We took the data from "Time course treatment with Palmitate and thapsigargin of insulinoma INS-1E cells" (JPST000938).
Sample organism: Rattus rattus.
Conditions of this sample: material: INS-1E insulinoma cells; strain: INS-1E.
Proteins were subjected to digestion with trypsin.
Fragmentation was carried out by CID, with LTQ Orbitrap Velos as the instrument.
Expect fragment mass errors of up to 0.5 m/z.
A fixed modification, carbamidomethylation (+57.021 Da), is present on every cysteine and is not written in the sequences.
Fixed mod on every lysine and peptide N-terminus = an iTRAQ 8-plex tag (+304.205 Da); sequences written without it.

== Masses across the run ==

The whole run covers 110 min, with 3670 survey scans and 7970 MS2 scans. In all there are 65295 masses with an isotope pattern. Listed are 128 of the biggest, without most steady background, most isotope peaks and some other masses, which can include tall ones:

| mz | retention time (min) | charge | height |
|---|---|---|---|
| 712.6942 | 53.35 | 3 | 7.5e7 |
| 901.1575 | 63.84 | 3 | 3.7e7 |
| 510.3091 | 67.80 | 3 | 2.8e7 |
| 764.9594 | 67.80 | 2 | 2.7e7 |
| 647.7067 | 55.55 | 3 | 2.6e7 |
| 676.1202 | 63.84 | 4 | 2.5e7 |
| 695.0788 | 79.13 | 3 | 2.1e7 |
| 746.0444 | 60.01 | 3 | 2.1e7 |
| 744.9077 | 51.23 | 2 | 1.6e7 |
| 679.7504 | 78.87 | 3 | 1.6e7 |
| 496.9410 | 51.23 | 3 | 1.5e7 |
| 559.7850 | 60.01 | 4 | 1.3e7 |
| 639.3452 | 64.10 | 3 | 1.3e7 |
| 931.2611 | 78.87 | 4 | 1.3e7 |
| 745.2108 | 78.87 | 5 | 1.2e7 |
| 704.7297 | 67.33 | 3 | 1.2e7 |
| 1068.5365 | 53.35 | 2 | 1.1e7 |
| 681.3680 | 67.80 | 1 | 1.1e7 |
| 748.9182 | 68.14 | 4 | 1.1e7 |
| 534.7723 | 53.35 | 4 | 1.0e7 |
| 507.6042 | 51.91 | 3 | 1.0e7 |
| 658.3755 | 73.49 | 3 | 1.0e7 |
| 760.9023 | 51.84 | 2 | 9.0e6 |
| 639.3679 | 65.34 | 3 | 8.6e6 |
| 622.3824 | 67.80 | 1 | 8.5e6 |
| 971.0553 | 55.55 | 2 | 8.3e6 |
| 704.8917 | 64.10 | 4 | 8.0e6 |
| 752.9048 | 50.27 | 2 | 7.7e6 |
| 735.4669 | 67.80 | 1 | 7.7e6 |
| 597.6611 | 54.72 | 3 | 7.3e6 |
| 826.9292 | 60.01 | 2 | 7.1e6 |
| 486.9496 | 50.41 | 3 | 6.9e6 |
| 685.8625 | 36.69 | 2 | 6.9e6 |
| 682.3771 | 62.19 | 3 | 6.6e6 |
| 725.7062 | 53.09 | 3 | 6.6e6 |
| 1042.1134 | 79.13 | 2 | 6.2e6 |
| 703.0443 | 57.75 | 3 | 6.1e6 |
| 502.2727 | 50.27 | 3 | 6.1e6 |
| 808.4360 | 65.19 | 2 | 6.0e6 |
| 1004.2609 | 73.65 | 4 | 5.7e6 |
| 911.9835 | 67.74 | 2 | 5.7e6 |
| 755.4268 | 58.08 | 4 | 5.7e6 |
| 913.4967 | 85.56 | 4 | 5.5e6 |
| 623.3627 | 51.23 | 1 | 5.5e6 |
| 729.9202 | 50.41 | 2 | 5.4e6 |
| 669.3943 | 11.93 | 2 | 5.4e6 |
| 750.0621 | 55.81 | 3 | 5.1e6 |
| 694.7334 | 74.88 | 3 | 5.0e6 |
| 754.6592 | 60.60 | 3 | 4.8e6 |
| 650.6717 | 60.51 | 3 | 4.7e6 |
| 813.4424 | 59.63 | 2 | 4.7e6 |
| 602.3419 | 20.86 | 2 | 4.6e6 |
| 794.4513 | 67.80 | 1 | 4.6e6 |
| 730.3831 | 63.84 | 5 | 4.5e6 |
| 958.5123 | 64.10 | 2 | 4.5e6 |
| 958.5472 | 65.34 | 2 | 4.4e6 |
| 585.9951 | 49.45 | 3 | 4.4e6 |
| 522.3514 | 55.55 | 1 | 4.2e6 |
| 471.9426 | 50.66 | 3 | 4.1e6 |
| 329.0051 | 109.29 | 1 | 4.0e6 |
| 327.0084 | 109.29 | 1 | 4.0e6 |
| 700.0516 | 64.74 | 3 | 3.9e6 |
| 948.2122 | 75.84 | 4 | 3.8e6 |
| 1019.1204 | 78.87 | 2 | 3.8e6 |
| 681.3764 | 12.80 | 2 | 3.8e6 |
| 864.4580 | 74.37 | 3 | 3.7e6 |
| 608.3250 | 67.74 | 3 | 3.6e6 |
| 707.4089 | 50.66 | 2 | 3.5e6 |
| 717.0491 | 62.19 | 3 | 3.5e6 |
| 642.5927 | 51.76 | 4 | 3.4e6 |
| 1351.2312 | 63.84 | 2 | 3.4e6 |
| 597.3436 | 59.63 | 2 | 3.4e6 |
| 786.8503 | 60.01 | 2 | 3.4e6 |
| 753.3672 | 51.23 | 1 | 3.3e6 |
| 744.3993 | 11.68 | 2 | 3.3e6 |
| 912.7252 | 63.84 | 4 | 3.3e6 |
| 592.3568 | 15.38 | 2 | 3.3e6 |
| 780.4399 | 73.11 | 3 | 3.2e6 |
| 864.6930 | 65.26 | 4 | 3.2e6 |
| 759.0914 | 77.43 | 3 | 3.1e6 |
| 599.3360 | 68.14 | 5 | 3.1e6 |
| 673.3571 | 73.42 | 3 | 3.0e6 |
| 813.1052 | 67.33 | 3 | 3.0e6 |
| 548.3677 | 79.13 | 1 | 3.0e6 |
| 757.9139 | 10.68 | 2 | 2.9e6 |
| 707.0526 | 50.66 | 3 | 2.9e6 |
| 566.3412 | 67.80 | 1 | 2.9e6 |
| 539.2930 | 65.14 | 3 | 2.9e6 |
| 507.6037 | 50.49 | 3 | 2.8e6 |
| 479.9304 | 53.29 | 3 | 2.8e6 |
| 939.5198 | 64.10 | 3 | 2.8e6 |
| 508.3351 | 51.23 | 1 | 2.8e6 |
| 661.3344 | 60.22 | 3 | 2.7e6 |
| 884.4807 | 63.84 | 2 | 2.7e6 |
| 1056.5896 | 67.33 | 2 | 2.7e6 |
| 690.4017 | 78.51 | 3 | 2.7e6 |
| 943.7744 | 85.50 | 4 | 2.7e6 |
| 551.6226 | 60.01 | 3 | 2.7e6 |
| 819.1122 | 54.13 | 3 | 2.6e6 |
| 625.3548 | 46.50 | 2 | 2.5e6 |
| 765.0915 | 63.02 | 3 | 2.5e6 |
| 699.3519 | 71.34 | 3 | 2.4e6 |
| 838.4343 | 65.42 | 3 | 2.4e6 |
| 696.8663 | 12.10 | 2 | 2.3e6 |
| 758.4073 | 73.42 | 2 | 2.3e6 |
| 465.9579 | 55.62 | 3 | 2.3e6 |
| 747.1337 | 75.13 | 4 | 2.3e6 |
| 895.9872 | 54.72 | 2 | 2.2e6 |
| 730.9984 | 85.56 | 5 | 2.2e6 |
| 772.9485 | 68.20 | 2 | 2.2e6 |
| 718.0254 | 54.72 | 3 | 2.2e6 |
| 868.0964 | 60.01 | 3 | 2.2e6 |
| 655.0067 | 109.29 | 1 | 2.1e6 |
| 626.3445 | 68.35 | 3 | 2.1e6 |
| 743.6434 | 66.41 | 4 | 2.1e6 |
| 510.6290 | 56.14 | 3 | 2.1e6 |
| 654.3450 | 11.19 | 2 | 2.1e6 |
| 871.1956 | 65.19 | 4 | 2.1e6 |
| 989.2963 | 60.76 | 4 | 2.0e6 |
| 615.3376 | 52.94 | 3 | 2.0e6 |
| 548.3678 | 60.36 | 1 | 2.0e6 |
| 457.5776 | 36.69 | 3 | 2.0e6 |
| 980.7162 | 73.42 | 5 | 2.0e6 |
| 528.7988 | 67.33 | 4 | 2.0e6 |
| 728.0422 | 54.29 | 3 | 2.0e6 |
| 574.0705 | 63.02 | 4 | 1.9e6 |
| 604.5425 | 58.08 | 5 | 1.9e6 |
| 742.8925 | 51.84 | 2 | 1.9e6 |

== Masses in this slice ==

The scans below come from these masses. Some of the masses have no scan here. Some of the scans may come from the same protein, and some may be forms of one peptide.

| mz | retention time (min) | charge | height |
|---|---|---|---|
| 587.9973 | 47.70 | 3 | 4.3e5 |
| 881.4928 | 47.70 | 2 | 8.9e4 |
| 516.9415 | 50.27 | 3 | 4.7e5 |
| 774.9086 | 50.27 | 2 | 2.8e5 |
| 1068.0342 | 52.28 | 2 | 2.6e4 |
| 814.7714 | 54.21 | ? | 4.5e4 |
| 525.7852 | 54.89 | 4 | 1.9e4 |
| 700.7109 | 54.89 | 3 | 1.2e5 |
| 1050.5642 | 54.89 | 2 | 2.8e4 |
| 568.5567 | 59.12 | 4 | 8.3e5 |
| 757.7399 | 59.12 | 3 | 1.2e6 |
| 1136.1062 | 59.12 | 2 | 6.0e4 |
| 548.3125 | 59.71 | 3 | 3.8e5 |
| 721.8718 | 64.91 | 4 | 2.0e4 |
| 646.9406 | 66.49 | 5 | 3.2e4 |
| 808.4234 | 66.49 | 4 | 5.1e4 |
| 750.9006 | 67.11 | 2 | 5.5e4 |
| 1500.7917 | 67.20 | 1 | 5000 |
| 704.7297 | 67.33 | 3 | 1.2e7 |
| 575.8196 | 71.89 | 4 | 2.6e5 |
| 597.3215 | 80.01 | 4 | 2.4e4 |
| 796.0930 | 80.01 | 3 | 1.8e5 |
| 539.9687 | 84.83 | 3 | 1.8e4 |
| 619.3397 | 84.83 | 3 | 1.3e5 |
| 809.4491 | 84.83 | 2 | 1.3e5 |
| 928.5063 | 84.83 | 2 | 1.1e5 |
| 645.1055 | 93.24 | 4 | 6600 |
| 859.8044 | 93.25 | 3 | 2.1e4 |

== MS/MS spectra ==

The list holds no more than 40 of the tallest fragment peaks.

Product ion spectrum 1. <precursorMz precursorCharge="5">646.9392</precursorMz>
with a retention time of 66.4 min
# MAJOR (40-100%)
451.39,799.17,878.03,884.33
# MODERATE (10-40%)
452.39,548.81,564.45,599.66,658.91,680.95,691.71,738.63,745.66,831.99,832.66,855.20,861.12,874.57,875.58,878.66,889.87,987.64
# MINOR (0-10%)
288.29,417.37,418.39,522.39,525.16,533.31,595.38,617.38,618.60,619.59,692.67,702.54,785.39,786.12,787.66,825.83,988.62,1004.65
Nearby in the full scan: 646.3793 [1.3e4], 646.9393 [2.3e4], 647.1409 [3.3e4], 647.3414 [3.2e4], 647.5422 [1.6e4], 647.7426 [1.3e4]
Assignments:
- y1, 451.39
- y2, 564.45
- y4, 738.63
- y11++, 785.39
- b1, 418.39
- b3, 702.54
- b9++, 680.95
- b10++, 745.66
- b18+++, 799.17
- b20+++, 861.12
- b21+++ or y21-H2O+++, 889.87
- y1 isotope, 452.39
Top hit: LQRELEDATETADAM[+15.9949]NREVSSLK - almost certain, 98%
From: Myosin-9 (Myh9, Q62812, Rattus norvegicus)

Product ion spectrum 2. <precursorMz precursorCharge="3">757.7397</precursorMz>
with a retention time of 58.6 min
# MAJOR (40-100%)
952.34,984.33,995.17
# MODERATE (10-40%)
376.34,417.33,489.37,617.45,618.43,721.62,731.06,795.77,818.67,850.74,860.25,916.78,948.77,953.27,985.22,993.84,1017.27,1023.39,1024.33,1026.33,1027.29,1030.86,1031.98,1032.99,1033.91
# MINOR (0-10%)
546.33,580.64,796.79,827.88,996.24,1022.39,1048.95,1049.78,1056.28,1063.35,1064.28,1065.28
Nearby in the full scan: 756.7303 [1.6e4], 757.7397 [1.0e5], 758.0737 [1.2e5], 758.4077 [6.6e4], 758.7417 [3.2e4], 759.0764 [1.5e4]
Assignments:
- y3, 417.33
- y4, 546.33
- y5, 617.45
- y6, 1049.78
- y13++, 948.77
- b1, 376.34
- b2, 489.37
- b3, 618.43
- b12++, 984.33
- b5 or y11-H2O++, 818.67
- b9++ or y11++, 827.88
Top hit: ALEEAM[+15.9949]EQKAELER - almost certain, 99%
From: Myosin-9 (Myh9, Q62812, Rattus norvegicus)

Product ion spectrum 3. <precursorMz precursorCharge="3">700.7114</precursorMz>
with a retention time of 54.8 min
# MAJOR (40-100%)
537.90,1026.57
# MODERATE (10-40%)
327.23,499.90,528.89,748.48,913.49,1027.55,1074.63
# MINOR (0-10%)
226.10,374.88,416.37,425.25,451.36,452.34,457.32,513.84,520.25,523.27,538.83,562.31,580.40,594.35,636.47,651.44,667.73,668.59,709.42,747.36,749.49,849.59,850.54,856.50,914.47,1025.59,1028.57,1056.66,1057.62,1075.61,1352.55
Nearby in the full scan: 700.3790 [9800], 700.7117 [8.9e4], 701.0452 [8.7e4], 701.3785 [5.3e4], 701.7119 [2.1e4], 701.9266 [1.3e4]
Assignments:
- y1, 451.36
- y1++, 226.10
- y2, 580.40
- y3, 651.44
- y4, 748.48
- y4++, 374.88
- y5, 849.59
- y5++, 425.25
- y7, 1074.63
- y7++, 537.90
- b1, 452.34
- b2, 523.27
- b4, 709.42
- b5, 856.50
- b6, 913.49
- b7, 1026.57
- b7++, 513.84
- y7-H2O, 1056.66
- y7-H2O++, 528.89
- y4 isotope, 749.49
- y5 isotope, 850.54
- b6 isotope, 914.47
- b7 isotope, 1027.55
- y7 isotope, 1075.61
Top hit: FAADM[+15.9949]GIPQTPAEK - almost certain, 99%
From: Isoaspartyl peptidase/L-asparaginase (Asrgl1, Q8VI04, Rattus norvegicus)

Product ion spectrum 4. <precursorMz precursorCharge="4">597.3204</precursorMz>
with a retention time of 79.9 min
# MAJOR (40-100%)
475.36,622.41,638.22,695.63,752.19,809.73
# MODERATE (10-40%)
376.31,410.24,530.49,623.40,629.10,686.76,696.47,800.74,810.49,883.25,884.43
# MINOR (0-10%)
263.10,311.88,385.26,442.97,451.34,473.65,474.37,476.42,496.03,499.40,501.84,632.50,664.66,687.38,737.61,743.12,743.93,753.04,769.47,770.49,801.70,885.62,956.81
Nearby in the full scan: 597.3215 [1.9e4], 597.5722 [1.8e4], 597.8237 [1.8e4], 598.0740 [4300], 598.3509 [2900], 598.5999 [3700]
Assignments:
- y9++, 473.65
- y10++, 530.49
- y13++, 695.63
- y14++, 752.19
- y15++, 809.73
- y16++, 883.25
- b1, 376.31
- b2, 475.36
- b3, 622.41
- b4, 769.47
- b5, 884.43
- y12-H2O++, 629.10
- y14-H2O++, 743.12
- y12++ or y17+++, 638.22
- b2 isotope, 476.42
- b3 isotope, 623.40
- b4 isotope, 770.49
Top hit: AVFFDLDNTLIDTAGASRR - almost certain, 99%
From: N-acylneuraminate-9-phosphatase (Nanp, Q5M969, Rattus norvegicus)

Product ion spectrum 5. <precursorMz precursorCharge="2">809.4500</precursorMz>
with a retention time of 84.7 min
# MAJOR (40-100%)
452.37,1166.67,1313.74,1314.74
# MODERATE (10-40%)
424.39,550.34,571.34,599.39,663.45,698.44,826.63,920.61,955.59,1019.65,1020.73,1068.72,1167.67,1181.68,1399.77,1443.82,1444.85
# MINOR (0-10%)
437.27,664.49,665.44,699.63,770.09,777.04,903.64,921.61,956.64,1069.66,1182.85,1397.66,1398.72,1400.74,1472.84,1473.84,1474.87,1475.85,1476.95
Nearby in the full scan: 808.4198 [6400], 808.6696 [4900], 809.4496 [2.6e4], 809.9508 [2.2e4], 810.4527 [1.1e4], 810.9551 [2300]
Assignments:
- y3, 437.27
- y4, 550.34
- y5, 663.45
- y7, 920.61
- y8, 1019.65
- y9, 1166.67
- b1, 452.37
- b2, 599.39
- b3, 698.44
- b4, 826.63
- b5, 955.59
- b6, 1068.72
- b7, 1181.68
- b9, 1443.82
- y7-NH3, 903.64
- a1, 424.39
- a2, 571.34
- y5 isotope, 664.49
- b3 isotope, 699.63
- y7 isotope, 921.61
- b5 isotope, 956.64
- y8 isotope, 1020.73
- b6 isotope, 1069.66
- y9 isotope, 1167.67
- b7 isotope, 1182.85
- b9 isotope, 1444.85
Top hit: FFVQEIIFDR - almost certain, 99%
From: Condensin-2 complex subunit D3 (Ncapd3, A0A140UHX3, Rattus norvegicus)

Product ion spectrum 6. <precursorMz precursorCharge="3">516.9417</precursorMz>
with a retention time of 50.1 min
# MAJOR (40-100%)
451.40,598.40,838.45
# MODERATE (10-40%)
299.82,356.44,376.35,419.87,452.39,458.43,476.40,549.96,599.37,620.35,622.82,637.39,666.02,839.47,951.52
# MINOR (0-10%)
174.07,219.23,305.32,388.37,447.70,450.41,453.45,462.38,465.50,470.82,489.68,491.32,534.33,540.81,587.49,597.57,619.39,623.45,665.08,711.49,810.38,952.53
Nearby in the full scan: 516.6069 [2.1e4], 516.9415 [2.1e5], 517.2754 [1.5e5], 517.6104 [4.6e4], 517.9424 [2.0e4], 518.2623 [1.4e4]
Assignments:
- y1, 451.40
- y2, 598.40
- y2++, 299.82
- y3, 711.49
- y3++, 356.44
- y4++, 465.50
- y6++, 587.49
- b1, 376.35
- b2, 491.32
- b3, 620.35
- b4, 838.45
- b4++, 419.87
- b5, 951.52
- b5++, 476.40
- b6++, 549.96
- b6-H2O++, 540.81
- y1 isotope, 452.39
- y2 isotope, 599.37
- b4 isotope, 839.47
- b5 isotope, 952.53
Top hit: ADEW[+31.9898]LM[+15.9949]K - highly likely, 90%
From: Myosin-9 (Myh9, Q62812, Rattus norvegicus) (or a close relative)

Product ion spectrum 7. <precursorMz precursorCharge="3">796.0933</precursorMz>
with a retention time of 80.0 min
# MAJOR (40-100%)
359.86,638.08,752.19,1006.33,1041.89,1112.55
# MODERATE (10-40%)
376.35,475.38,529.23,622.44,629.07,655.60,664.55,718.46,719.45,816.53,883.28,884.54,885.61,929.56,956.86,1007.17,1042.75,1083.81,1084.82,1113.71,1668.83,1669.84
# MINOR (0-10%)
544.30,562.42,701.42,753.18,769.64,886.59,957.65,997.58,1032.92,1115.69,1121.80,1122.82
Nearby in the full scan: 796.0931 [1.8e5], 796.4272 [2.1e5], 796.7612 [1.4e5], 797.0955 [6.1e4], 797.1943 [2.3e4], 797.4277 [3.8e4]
Same neutral mass as scan 4, in a different charge state and at about the same time. Recurring here: scan 4's b1, b2, b3, b4, b5, y14++ and y16++.
Assignments:
- y7, 718.46
- y7++, 359.86
- y12++, 638.08
- y14++, 752.19
- y16++, 883.28
- y17++, 956.86
- y18++, 1006.33
- b1, 376.35
- b2, 475.38
- b3, 622.44
- b4, 769.64
- b5, 884.54
- b6, 997.58
- b7, 1112.55
- b9++, 664.55
- b12, 1668.83
- y7-NH3, 701.42
- y8-NH3, 816.53
- y9-NH3, 929.56
- y12-H2O++, 629.07
- b9-H2O++, 655.60
- y7 isotope, 719.45
- b7 isotope, 1113.71
- b12 isotope, 1669.84
Top hit: AVFFDLDNTLIDTAGASRR - highly likely, 90%
From: N-acylneuraminate-9-phosphatase (Nanp, Q5M969, Rattus norvegicus)

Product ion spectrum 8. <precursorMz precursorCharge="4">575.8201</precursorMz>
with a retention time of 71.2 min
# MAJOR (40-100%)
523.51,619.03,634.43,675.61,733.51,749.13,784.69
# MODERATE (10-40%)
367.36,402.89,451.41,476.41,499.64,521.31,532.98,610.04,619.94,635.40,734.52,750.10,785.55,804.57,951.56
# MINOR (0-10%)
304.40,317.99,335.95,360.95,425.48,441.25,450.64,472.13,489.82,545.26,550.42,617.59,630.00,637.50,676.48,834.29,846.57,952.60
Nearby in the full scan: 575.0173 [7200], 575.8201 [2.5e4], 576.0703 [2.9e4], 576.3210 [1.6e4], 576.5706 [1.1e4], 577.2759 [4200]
Assignments:
- y1, 451.41
- y2++, 304.40
- y3++, 360.95
- y4++, 425.48
- y5++, 489.82
- y7++, 619.03
- y8++, 675.61
- y8+++, 450.64
- y9++, 749.13
- y9+++, 499.64
- y10++, 784.69
- y10+++, 523.51
- y11++, 834.29
- b2, 521.31
- b3, 634.43
- b4, 733.51
- b4++, 367.36
- b5, 804.57
- b5++, 402.89
- b6, 951.56
- b6++, 476.41
- b7++, 532.98
- y7-H2O++, 610.04
- b3 isotope, 635.40
- b4 isotope, 734.52
- b6 isotope, 952.60
Top hit: SELVAM[+15.9949]LEEEELRK - almost certain, 99%
From: ADP-ribosylation factor-like protein 1 (Arl1, P61212, Rattus norvegicus)

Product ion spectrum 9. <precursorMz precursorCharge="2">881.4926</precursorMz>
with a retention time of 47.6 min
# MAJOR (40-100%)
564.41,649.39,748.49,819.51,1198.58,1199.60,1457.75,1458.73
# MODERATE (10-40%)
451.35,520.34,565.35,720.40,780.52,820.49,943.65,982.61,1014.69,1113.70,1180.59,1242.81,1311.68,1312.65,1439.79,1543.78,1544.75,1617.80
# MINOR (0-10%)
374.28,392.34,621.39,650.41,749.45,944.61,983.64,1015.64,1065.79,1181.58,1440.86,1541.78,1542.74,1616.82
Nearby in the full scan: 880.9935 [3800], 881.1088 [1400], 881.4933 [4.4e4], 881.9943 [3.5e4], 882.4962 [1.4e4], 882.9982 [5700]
Assignments:
- y1, 451.35
- y2, 564.41
- y4, 780.52
- y5, 943.65
- y6, 1014.69
- y7, 1113.70
- y8, 1242.81
- b1, 392.34
- b2, 520.34
- b3, 649.39
- b4, 748.49
- b5, 819.51
- b6, 982.61
- b8, 1198.58
- b9, 1311.68
- b8-H2O, 1180.59
- a3, 621.39
- a4, 720.40
- y2 isotope, 565.35
- b3 isotope, 650.41
- b4 isotope, 749.45
- b5 isotope, 820.49
- y5 isotope, 944.61
- b6 isotope, 983.64
- y6 isotope, 1015.64
- b8 isotope, 1199.60
- b9 isotope, 1312.65
Top hit: SQEVAYTDIK - almost certain, 99%
From: Glycogen synthase kinase-3 alpha (Gsk3a, P18265, Rattus norvegicus)

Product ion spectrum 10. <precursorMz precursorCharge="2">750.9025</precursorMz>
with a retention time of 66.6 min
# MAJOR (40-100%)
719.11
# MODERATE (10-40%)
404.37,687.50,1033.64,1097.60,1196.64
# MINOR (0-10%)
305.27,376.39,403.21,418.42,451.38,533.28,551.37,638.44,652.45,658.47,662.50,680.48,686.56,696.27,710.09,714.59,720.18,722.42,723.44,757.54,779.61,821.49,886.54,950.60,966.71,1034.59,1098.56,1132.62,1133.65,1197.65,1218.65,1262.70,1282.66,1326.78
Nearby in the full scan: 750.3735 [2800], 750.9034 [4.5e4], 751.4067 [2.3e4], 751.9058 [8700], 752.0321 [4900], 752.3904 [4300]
Assignments:
- y6, 722.42
- y7, 821.49
- y8, 950.60
- y9, 1097.60
- b1, 404.37
- b2, 551.37
- b3, 680.48
- b4, 779.61
- b9, 1326.78
- b3-H2O, 662.50
- a1, 376.39
- a3, 652.45
- y9 isotope, 1098.56
Top hit: VFEVM[+15.9949]LATDR - almost certain, 99%
From: Protein-L-isoaspartate(D-aspartate) O-methyltransferase (Pcmt1, P22062, Rattus norvegicus)

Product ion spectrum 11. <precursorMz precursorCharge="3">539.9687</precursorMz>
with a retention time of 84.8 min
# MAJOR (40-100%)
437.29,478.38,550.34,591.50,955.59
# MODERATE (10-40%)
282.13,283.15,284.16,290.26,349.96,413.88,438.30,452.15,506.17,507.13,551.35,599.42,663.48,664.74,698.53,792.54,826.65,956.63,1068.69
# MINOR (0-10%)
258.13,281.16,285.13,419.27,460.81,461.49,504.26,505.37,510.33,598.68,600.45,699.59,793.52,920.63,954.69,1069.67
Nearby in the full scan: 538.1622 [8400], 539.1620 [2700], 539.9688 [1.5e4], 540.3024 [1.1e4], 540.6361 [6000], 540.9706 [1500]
Same neutral mass as scan 5, in a different charge state and at about the same time. Shared peaks include that scan's b3, b4, b5, b6, y3, y4, y5 and y7.
Assignments:
- y2, 290.26
- y3, 437.29
- y4, 550.34
- y5, 663.48
- y6, 792.54
- y7, 920.63
- y7++, 460.81
- y8++, 510.33
- b2, 599.42
- b3, 698.53
- b3++, 349.96
- b4, 826.65
- b4++, 413.88
- b5, 955.59
- b5++, 478.38
- b6, 1068.69
- b7++, 591.50
- y3-H2O, 419.27
- y3 isotope, 438.30
- y4 isotope, 551.35
- b2 isotope, 600.45
- b3 isotope, 699.59
- y6 isotope, 793.52
- b5 isotope, 956.63
- b6 isotope, 1069.67
Top hit: FFVQEIIFDR - almost certain, 99%
From: Condensin-2 complex subunit D3 (Ncapd3, A0A140UHX3, Rattus norvegicus)

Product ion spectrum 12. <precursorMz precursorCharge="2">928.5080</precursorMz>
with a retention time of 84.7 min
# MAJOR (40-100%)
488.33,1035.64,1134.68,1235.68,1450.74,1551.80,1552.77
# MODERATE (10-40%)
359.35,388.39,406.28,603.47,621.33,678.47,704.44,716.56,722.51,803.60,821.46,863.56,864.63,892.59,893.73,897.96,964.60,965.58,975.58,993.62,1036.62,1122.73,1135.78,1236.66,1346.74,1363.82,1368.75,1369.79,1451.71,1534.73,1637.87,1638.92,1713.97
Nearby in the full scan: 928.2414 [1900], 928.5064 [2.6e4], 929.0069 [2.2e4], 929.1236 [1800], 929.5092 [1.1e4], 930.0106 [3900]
Assignments:
- y3, 359.35
- y4, 488.33
- y6, 716.56
- y7, 863.56
- y8, 964.60
- y9, 1035.64
- y10, 1134.68
- y11, 1235.68
- y12, 1363.82
- y13, 1450.74
- b1, 406.28
- b3, 621.33
- b4, 722.51
- b5, 821.46
- b6, 892.59
- b7, 993.62
- b10, 1368.75
- y12-NH3, 1346.74
- b4-H2O, 704.44
- b5-H2O, 803.60
- b7-H2O, 975.58
- b8-H2O, 1122.73
- y5 or b3-H2O, 603.47
- y7 isotope, 864.63
- b6 isotope, 893.73
- y8 isotope, 965.58
- y9 isotope, 1036.62
- y10 isotope, 1135.78
- y11 isotope, 1236.66
- b10 isotope, 1369.79
- y13 isotope, 1451.71
Top hit: TSQTVATFLDELAR - almost certain, 99%
From: Thimet oligopeptidase (Thop1, P24155, Rattus norvegicus)

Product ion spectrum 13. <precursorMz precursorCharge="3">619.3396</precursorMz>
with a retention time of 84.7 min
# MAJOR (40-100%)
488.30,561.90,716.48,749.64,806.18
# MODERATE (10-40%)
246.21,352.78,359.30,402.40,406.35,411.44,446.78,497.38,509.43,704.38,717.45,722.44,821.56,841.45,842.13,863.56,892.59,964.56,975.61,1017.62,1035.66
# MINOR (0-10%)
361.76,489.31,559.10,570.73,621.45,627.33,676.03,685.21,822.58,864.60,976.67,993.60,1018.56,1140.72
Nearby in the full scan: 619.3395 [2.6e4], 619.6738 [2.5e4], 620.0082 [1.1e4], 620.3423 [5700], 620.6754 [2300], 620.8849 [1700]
Same neutral mass as scan 12, at another charge and at about the same time. Shared peaks include that scan's b6, b7, y3, y4, y6, y7, y8 and y9.
Assignments:
- y2, 246.21
- y3, 359.30
- y4, 488.30
- y6, 716.48
- y7, 863.56
- y8, 964.56
- y9, 1035.66
- b1, 406.35
- b3, 621.45
- b4, 722.44
- b4++, 361.76
- b5, 821.56
- b5++, 411.44
- b6, 892.59
- b7, 993.60
- b7++, 497.38
- b8, 1140.72
- b9++, 627.33
- b10++, 685.21
- b11++, 749.64
- b12++, 806.18
- b13++, 841.45
- y9-H2O, 1017.62
- y9-H2O++, 509.43
- y10-H2O++, 559.10
- b4-H2O, 704.38
- b7-H2O, 975.61
- b8-H2O++, 561.90
- b10-H2O++, 676.03
- y4 isotope, 489.31
- y6 isotope, 717.45
- b5 isotope, 822.58
- b7-H2O isotope, 976.67
- y9-H2O isotope, 1018.56
Top hit: TSQTVATFLDELAR - almost certain, 99%
From: Thimet oligopeptidase (Thop1, P24155, Rattus norvegicus)

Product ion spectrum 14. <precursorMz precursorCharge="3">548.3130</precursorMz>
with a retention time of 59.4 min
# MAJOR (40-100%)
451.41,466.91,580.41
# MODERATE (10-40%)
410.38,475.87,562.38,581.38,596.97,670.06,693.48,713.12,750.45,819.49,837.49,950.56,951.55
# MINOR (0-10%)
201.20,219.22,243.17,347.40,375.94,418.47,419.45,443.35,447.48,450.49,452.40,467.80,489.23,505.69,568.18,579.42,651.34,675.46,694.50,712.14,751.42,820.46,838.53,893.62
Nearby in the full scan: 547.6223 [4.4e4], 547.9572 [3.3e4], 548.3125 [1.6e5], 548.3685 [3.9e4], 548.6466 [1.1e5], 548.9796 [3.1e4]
Assignments:
- y1, 451.41
- y2, 580.41
- y3, 693.48
- y3++, 347.40
- y5, 893.62
- y5++, 447.48
- b3, 651.34
- b4, 750.45
- b4++, 375.94
- b5, 837.49
- b5++, 419.45
- b6, 950.56
- b6++, 475.87
- b8++, 596.97
- y3-H2O, 675.46
- b5-H2O, 819.49
- b5-H2O++, 410.38
- b6-H2O++, 466.91
- y2-H2O or b2-H2O, 562.38
- y1 isotope, 452.40
- y2 isotope, 581.38
- y3 isotope, 694.50
- b4 isotope, 751.42
- b5-H2O isotope, 820.46
- b5 isotope, 838.53
- b6 isotope, 951.55
Top hit: CDAVSILEK - almost certain, 99%
From: Cytoplasmic dynein 1 light intermediate chain 2 (Dync1li2, Q62698, Rattus norvegicus)

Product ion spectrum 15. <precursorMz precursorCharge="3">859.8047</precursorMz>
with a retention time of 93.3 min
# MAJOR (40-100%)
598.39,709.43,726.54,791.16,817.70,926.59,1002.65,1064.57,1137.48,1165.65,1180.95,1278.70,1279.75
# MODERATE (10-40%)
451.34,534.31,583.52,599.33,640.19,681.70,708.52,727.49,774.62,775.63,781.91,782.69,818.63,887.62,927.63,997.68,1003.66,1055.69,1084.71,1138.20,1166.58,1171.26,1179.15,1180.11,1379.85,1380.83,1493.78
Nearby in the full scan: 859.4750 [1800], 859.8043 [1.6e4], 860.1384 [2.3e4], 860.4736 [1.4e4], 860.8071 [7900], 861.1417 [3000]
Assignments:
- y1, 451.34
- y2, 598.39
- y3, 726.54
- y5, 926.59
- y6, 997.68
- y7, 1084.71
- b4, 774.62
- b5, 887.62
- b6, 1002.65
- b7, 1165.65
- b7++, 583.52
- b8, 1278.70
- b8++, 640.19
- b9, 1379.85
- b10, 1493.78
- b11++, 791.16
- y3-H2O, 708.52
- y3-NH3, 709.43
- b9-H2O++, 681.70
- b11-H2O++, 781.91
- b12-H2O++, 817.70
- y2 isotope, 599.33
- y3 isotope, 727.49
- y5 isotope, 927.63
- b6 isotope, 1003.66
- b7 isotope, 1166.58
- b8 isotope, 1279.75
- b9 isotope, 1380.83
Top hit: LQEVLDYLTNSASLQM[+15.9949]K - almost certain, 99%
From: NEDD8-activating enzyme E1 catalytic subunit (Uba3, Q99MI7, Rattus norvegicus)

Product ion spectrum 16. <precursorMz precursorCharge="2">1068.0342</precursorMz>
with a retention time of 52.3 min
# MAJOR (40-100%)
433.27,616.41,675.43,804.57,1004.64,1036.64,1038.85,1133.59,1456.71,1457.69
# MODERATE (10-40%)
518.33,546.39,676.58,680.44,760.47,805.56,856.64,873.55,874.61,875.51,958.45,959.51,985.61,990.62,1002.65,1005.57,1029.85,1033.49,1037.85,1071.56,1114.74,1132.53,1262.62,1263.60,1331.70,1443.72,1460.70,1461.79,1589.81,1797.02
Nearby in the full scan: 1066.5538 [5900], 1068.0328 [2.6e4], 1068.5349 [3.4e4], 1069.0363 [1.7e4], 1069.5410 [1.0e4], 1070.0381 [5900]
Assignments:
- y5, 518.33
- y8, 873.55
- y9, 1002.65
- y12, 1331.70
- y13, 1460.70
- y14, 1589.81
- b1, 433.27
- b2, 546.39
- b3, 675.43
- b4, 804.57
- b5, 875.51
- b6, 1004.64
- b7, 1133.59
- b8, 1262.62
- b10, 1461.79
- y9-NH3, 985.61
- b10-H2O or y13-NH3, 1443.72
- b3 isotope, 676.58
- b4 isotope, 805.56
- b6 isotope, 1005.57
- b8 isotope, 1263.60
Top hit: QLEEAEEEAQRANASR - almost certain, 99%
From: Myosin-9 (Myh9, Q62812, Rattus norvegicus)

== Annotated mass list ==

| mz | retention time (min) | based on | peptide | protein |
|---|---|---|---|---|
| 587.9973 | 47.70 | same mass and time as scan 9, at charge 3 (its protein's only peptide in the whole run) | SQEVAYTDIK | Gsk3a (rests on one peptide) |
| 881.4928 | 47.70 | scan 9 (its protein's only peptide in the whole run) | SQEVAYTDIK | Gsk3a (rests on one peptide) |
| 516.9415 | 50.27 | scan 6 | ADEW[+31.9898]LM[+15.9949]K | Myh9 (or a close relative) |
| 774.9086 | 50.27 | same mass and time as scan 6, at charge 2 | ADEW[+31.9898]LM[+15.9949]K | Myh9 (or a close relative) |
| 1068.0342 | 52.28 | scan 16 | QLEEAEEEAQRANASR | Myh9 |
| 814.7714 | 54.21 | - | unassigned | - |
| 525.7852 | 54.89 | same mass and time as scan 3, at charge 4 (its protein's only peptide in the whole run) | FAADM[+15.9949]GIPQTPAEK | Asrgl1 (rests on one peptide) |
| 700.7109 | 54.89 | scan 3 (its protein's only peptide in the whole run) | FAADM[+15.9949]GIPQTPAEK | Asrgl1 (rests on one peptide) |
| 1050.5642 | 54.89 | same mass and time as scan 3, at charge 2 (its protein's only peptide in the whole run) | FAADM[+15.9949]GIPQTPAEK | Asrgl1 (rests on one peptide) |
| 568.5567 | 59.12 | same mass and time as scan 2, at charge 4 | ALEEAM[+15.9949]EQKAELER | Myh9 |
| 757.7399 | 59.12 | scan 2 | ALEEAM[+15.9949]EQKAELER | Myh9 |
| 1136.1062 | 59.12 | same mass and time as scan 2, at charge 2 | ALEEAM[+15.9949]EQKAELER | Myh9 |
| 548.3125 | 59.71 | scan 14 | CDAVSILEK | Dync1li2 |
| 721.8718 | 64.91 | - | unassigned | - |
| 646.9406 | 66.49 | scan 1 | LQRELEDATETADAM[+15.9949]NREVSSLK | Myh9 |
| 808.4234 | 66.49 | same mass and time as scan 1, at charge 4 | LQRELEDATETADAM[+15.9949]NREVSSLK | Myh9 |
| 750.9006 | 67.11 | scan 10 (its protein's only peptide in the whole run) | VFEVM[+15.9949]LATDR | Pcmt1 (rests on one peptide) |
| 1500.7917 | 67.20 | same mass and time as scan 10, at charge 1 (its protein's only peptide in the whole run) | VFEVM[+15.9949]LATDR | Pcmt1 (rests on one peptide) |
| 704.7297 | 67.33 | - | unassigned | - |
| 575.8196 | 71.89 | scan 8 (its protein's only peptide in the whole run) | SELVAM[+15.9949]LEEEELRK | Arl1 (rests on one peptide) |
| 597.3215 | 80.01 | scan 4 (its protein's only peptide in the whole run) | AVFFDLDNTLIDTAGASRR | Nanp (rests on one peptide) |
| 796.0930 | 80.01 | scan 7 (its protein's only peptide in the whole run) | AVFFDLDNTLIDTAGASRR | Nanp (rests on one peptide) |
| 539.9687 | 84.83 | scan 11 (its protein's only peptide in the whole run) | FFVQEIIFDR | Ncapd3 (rests on one peptide) |
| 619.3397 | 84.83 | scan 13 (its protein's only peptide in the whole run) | TSQTVATFLDELAR | Thop1 (rests on one peptide) |
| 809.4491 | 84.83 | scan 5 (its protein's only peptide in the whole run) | FFVQEIIFDR | Ncapd3 (rests on one peptide) |
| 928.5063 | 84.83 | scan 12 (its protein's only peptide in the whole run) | TSQTVATFLDELAR | Thop1 (rests on one peptide) |
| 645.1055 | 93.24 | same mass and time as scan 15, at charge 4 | LQEVLDYLTNSASLQM[+15.9949]K | Uba3 |
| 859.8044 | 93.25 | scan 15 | LQEVLDYLTNSASLQM[+15.9949]K | Uba3 |

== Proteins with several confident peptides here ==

- Scans 1, 2, 6 and 16: 4 peptides of Myosin-9 (Myh9, Q62812, Rattus norvegicus). These scans cover residues 581-587, 1485-1498, 1879-1894 and 1897-1919 of its 1961 residues. 1 of the peptides could also come from a close relative.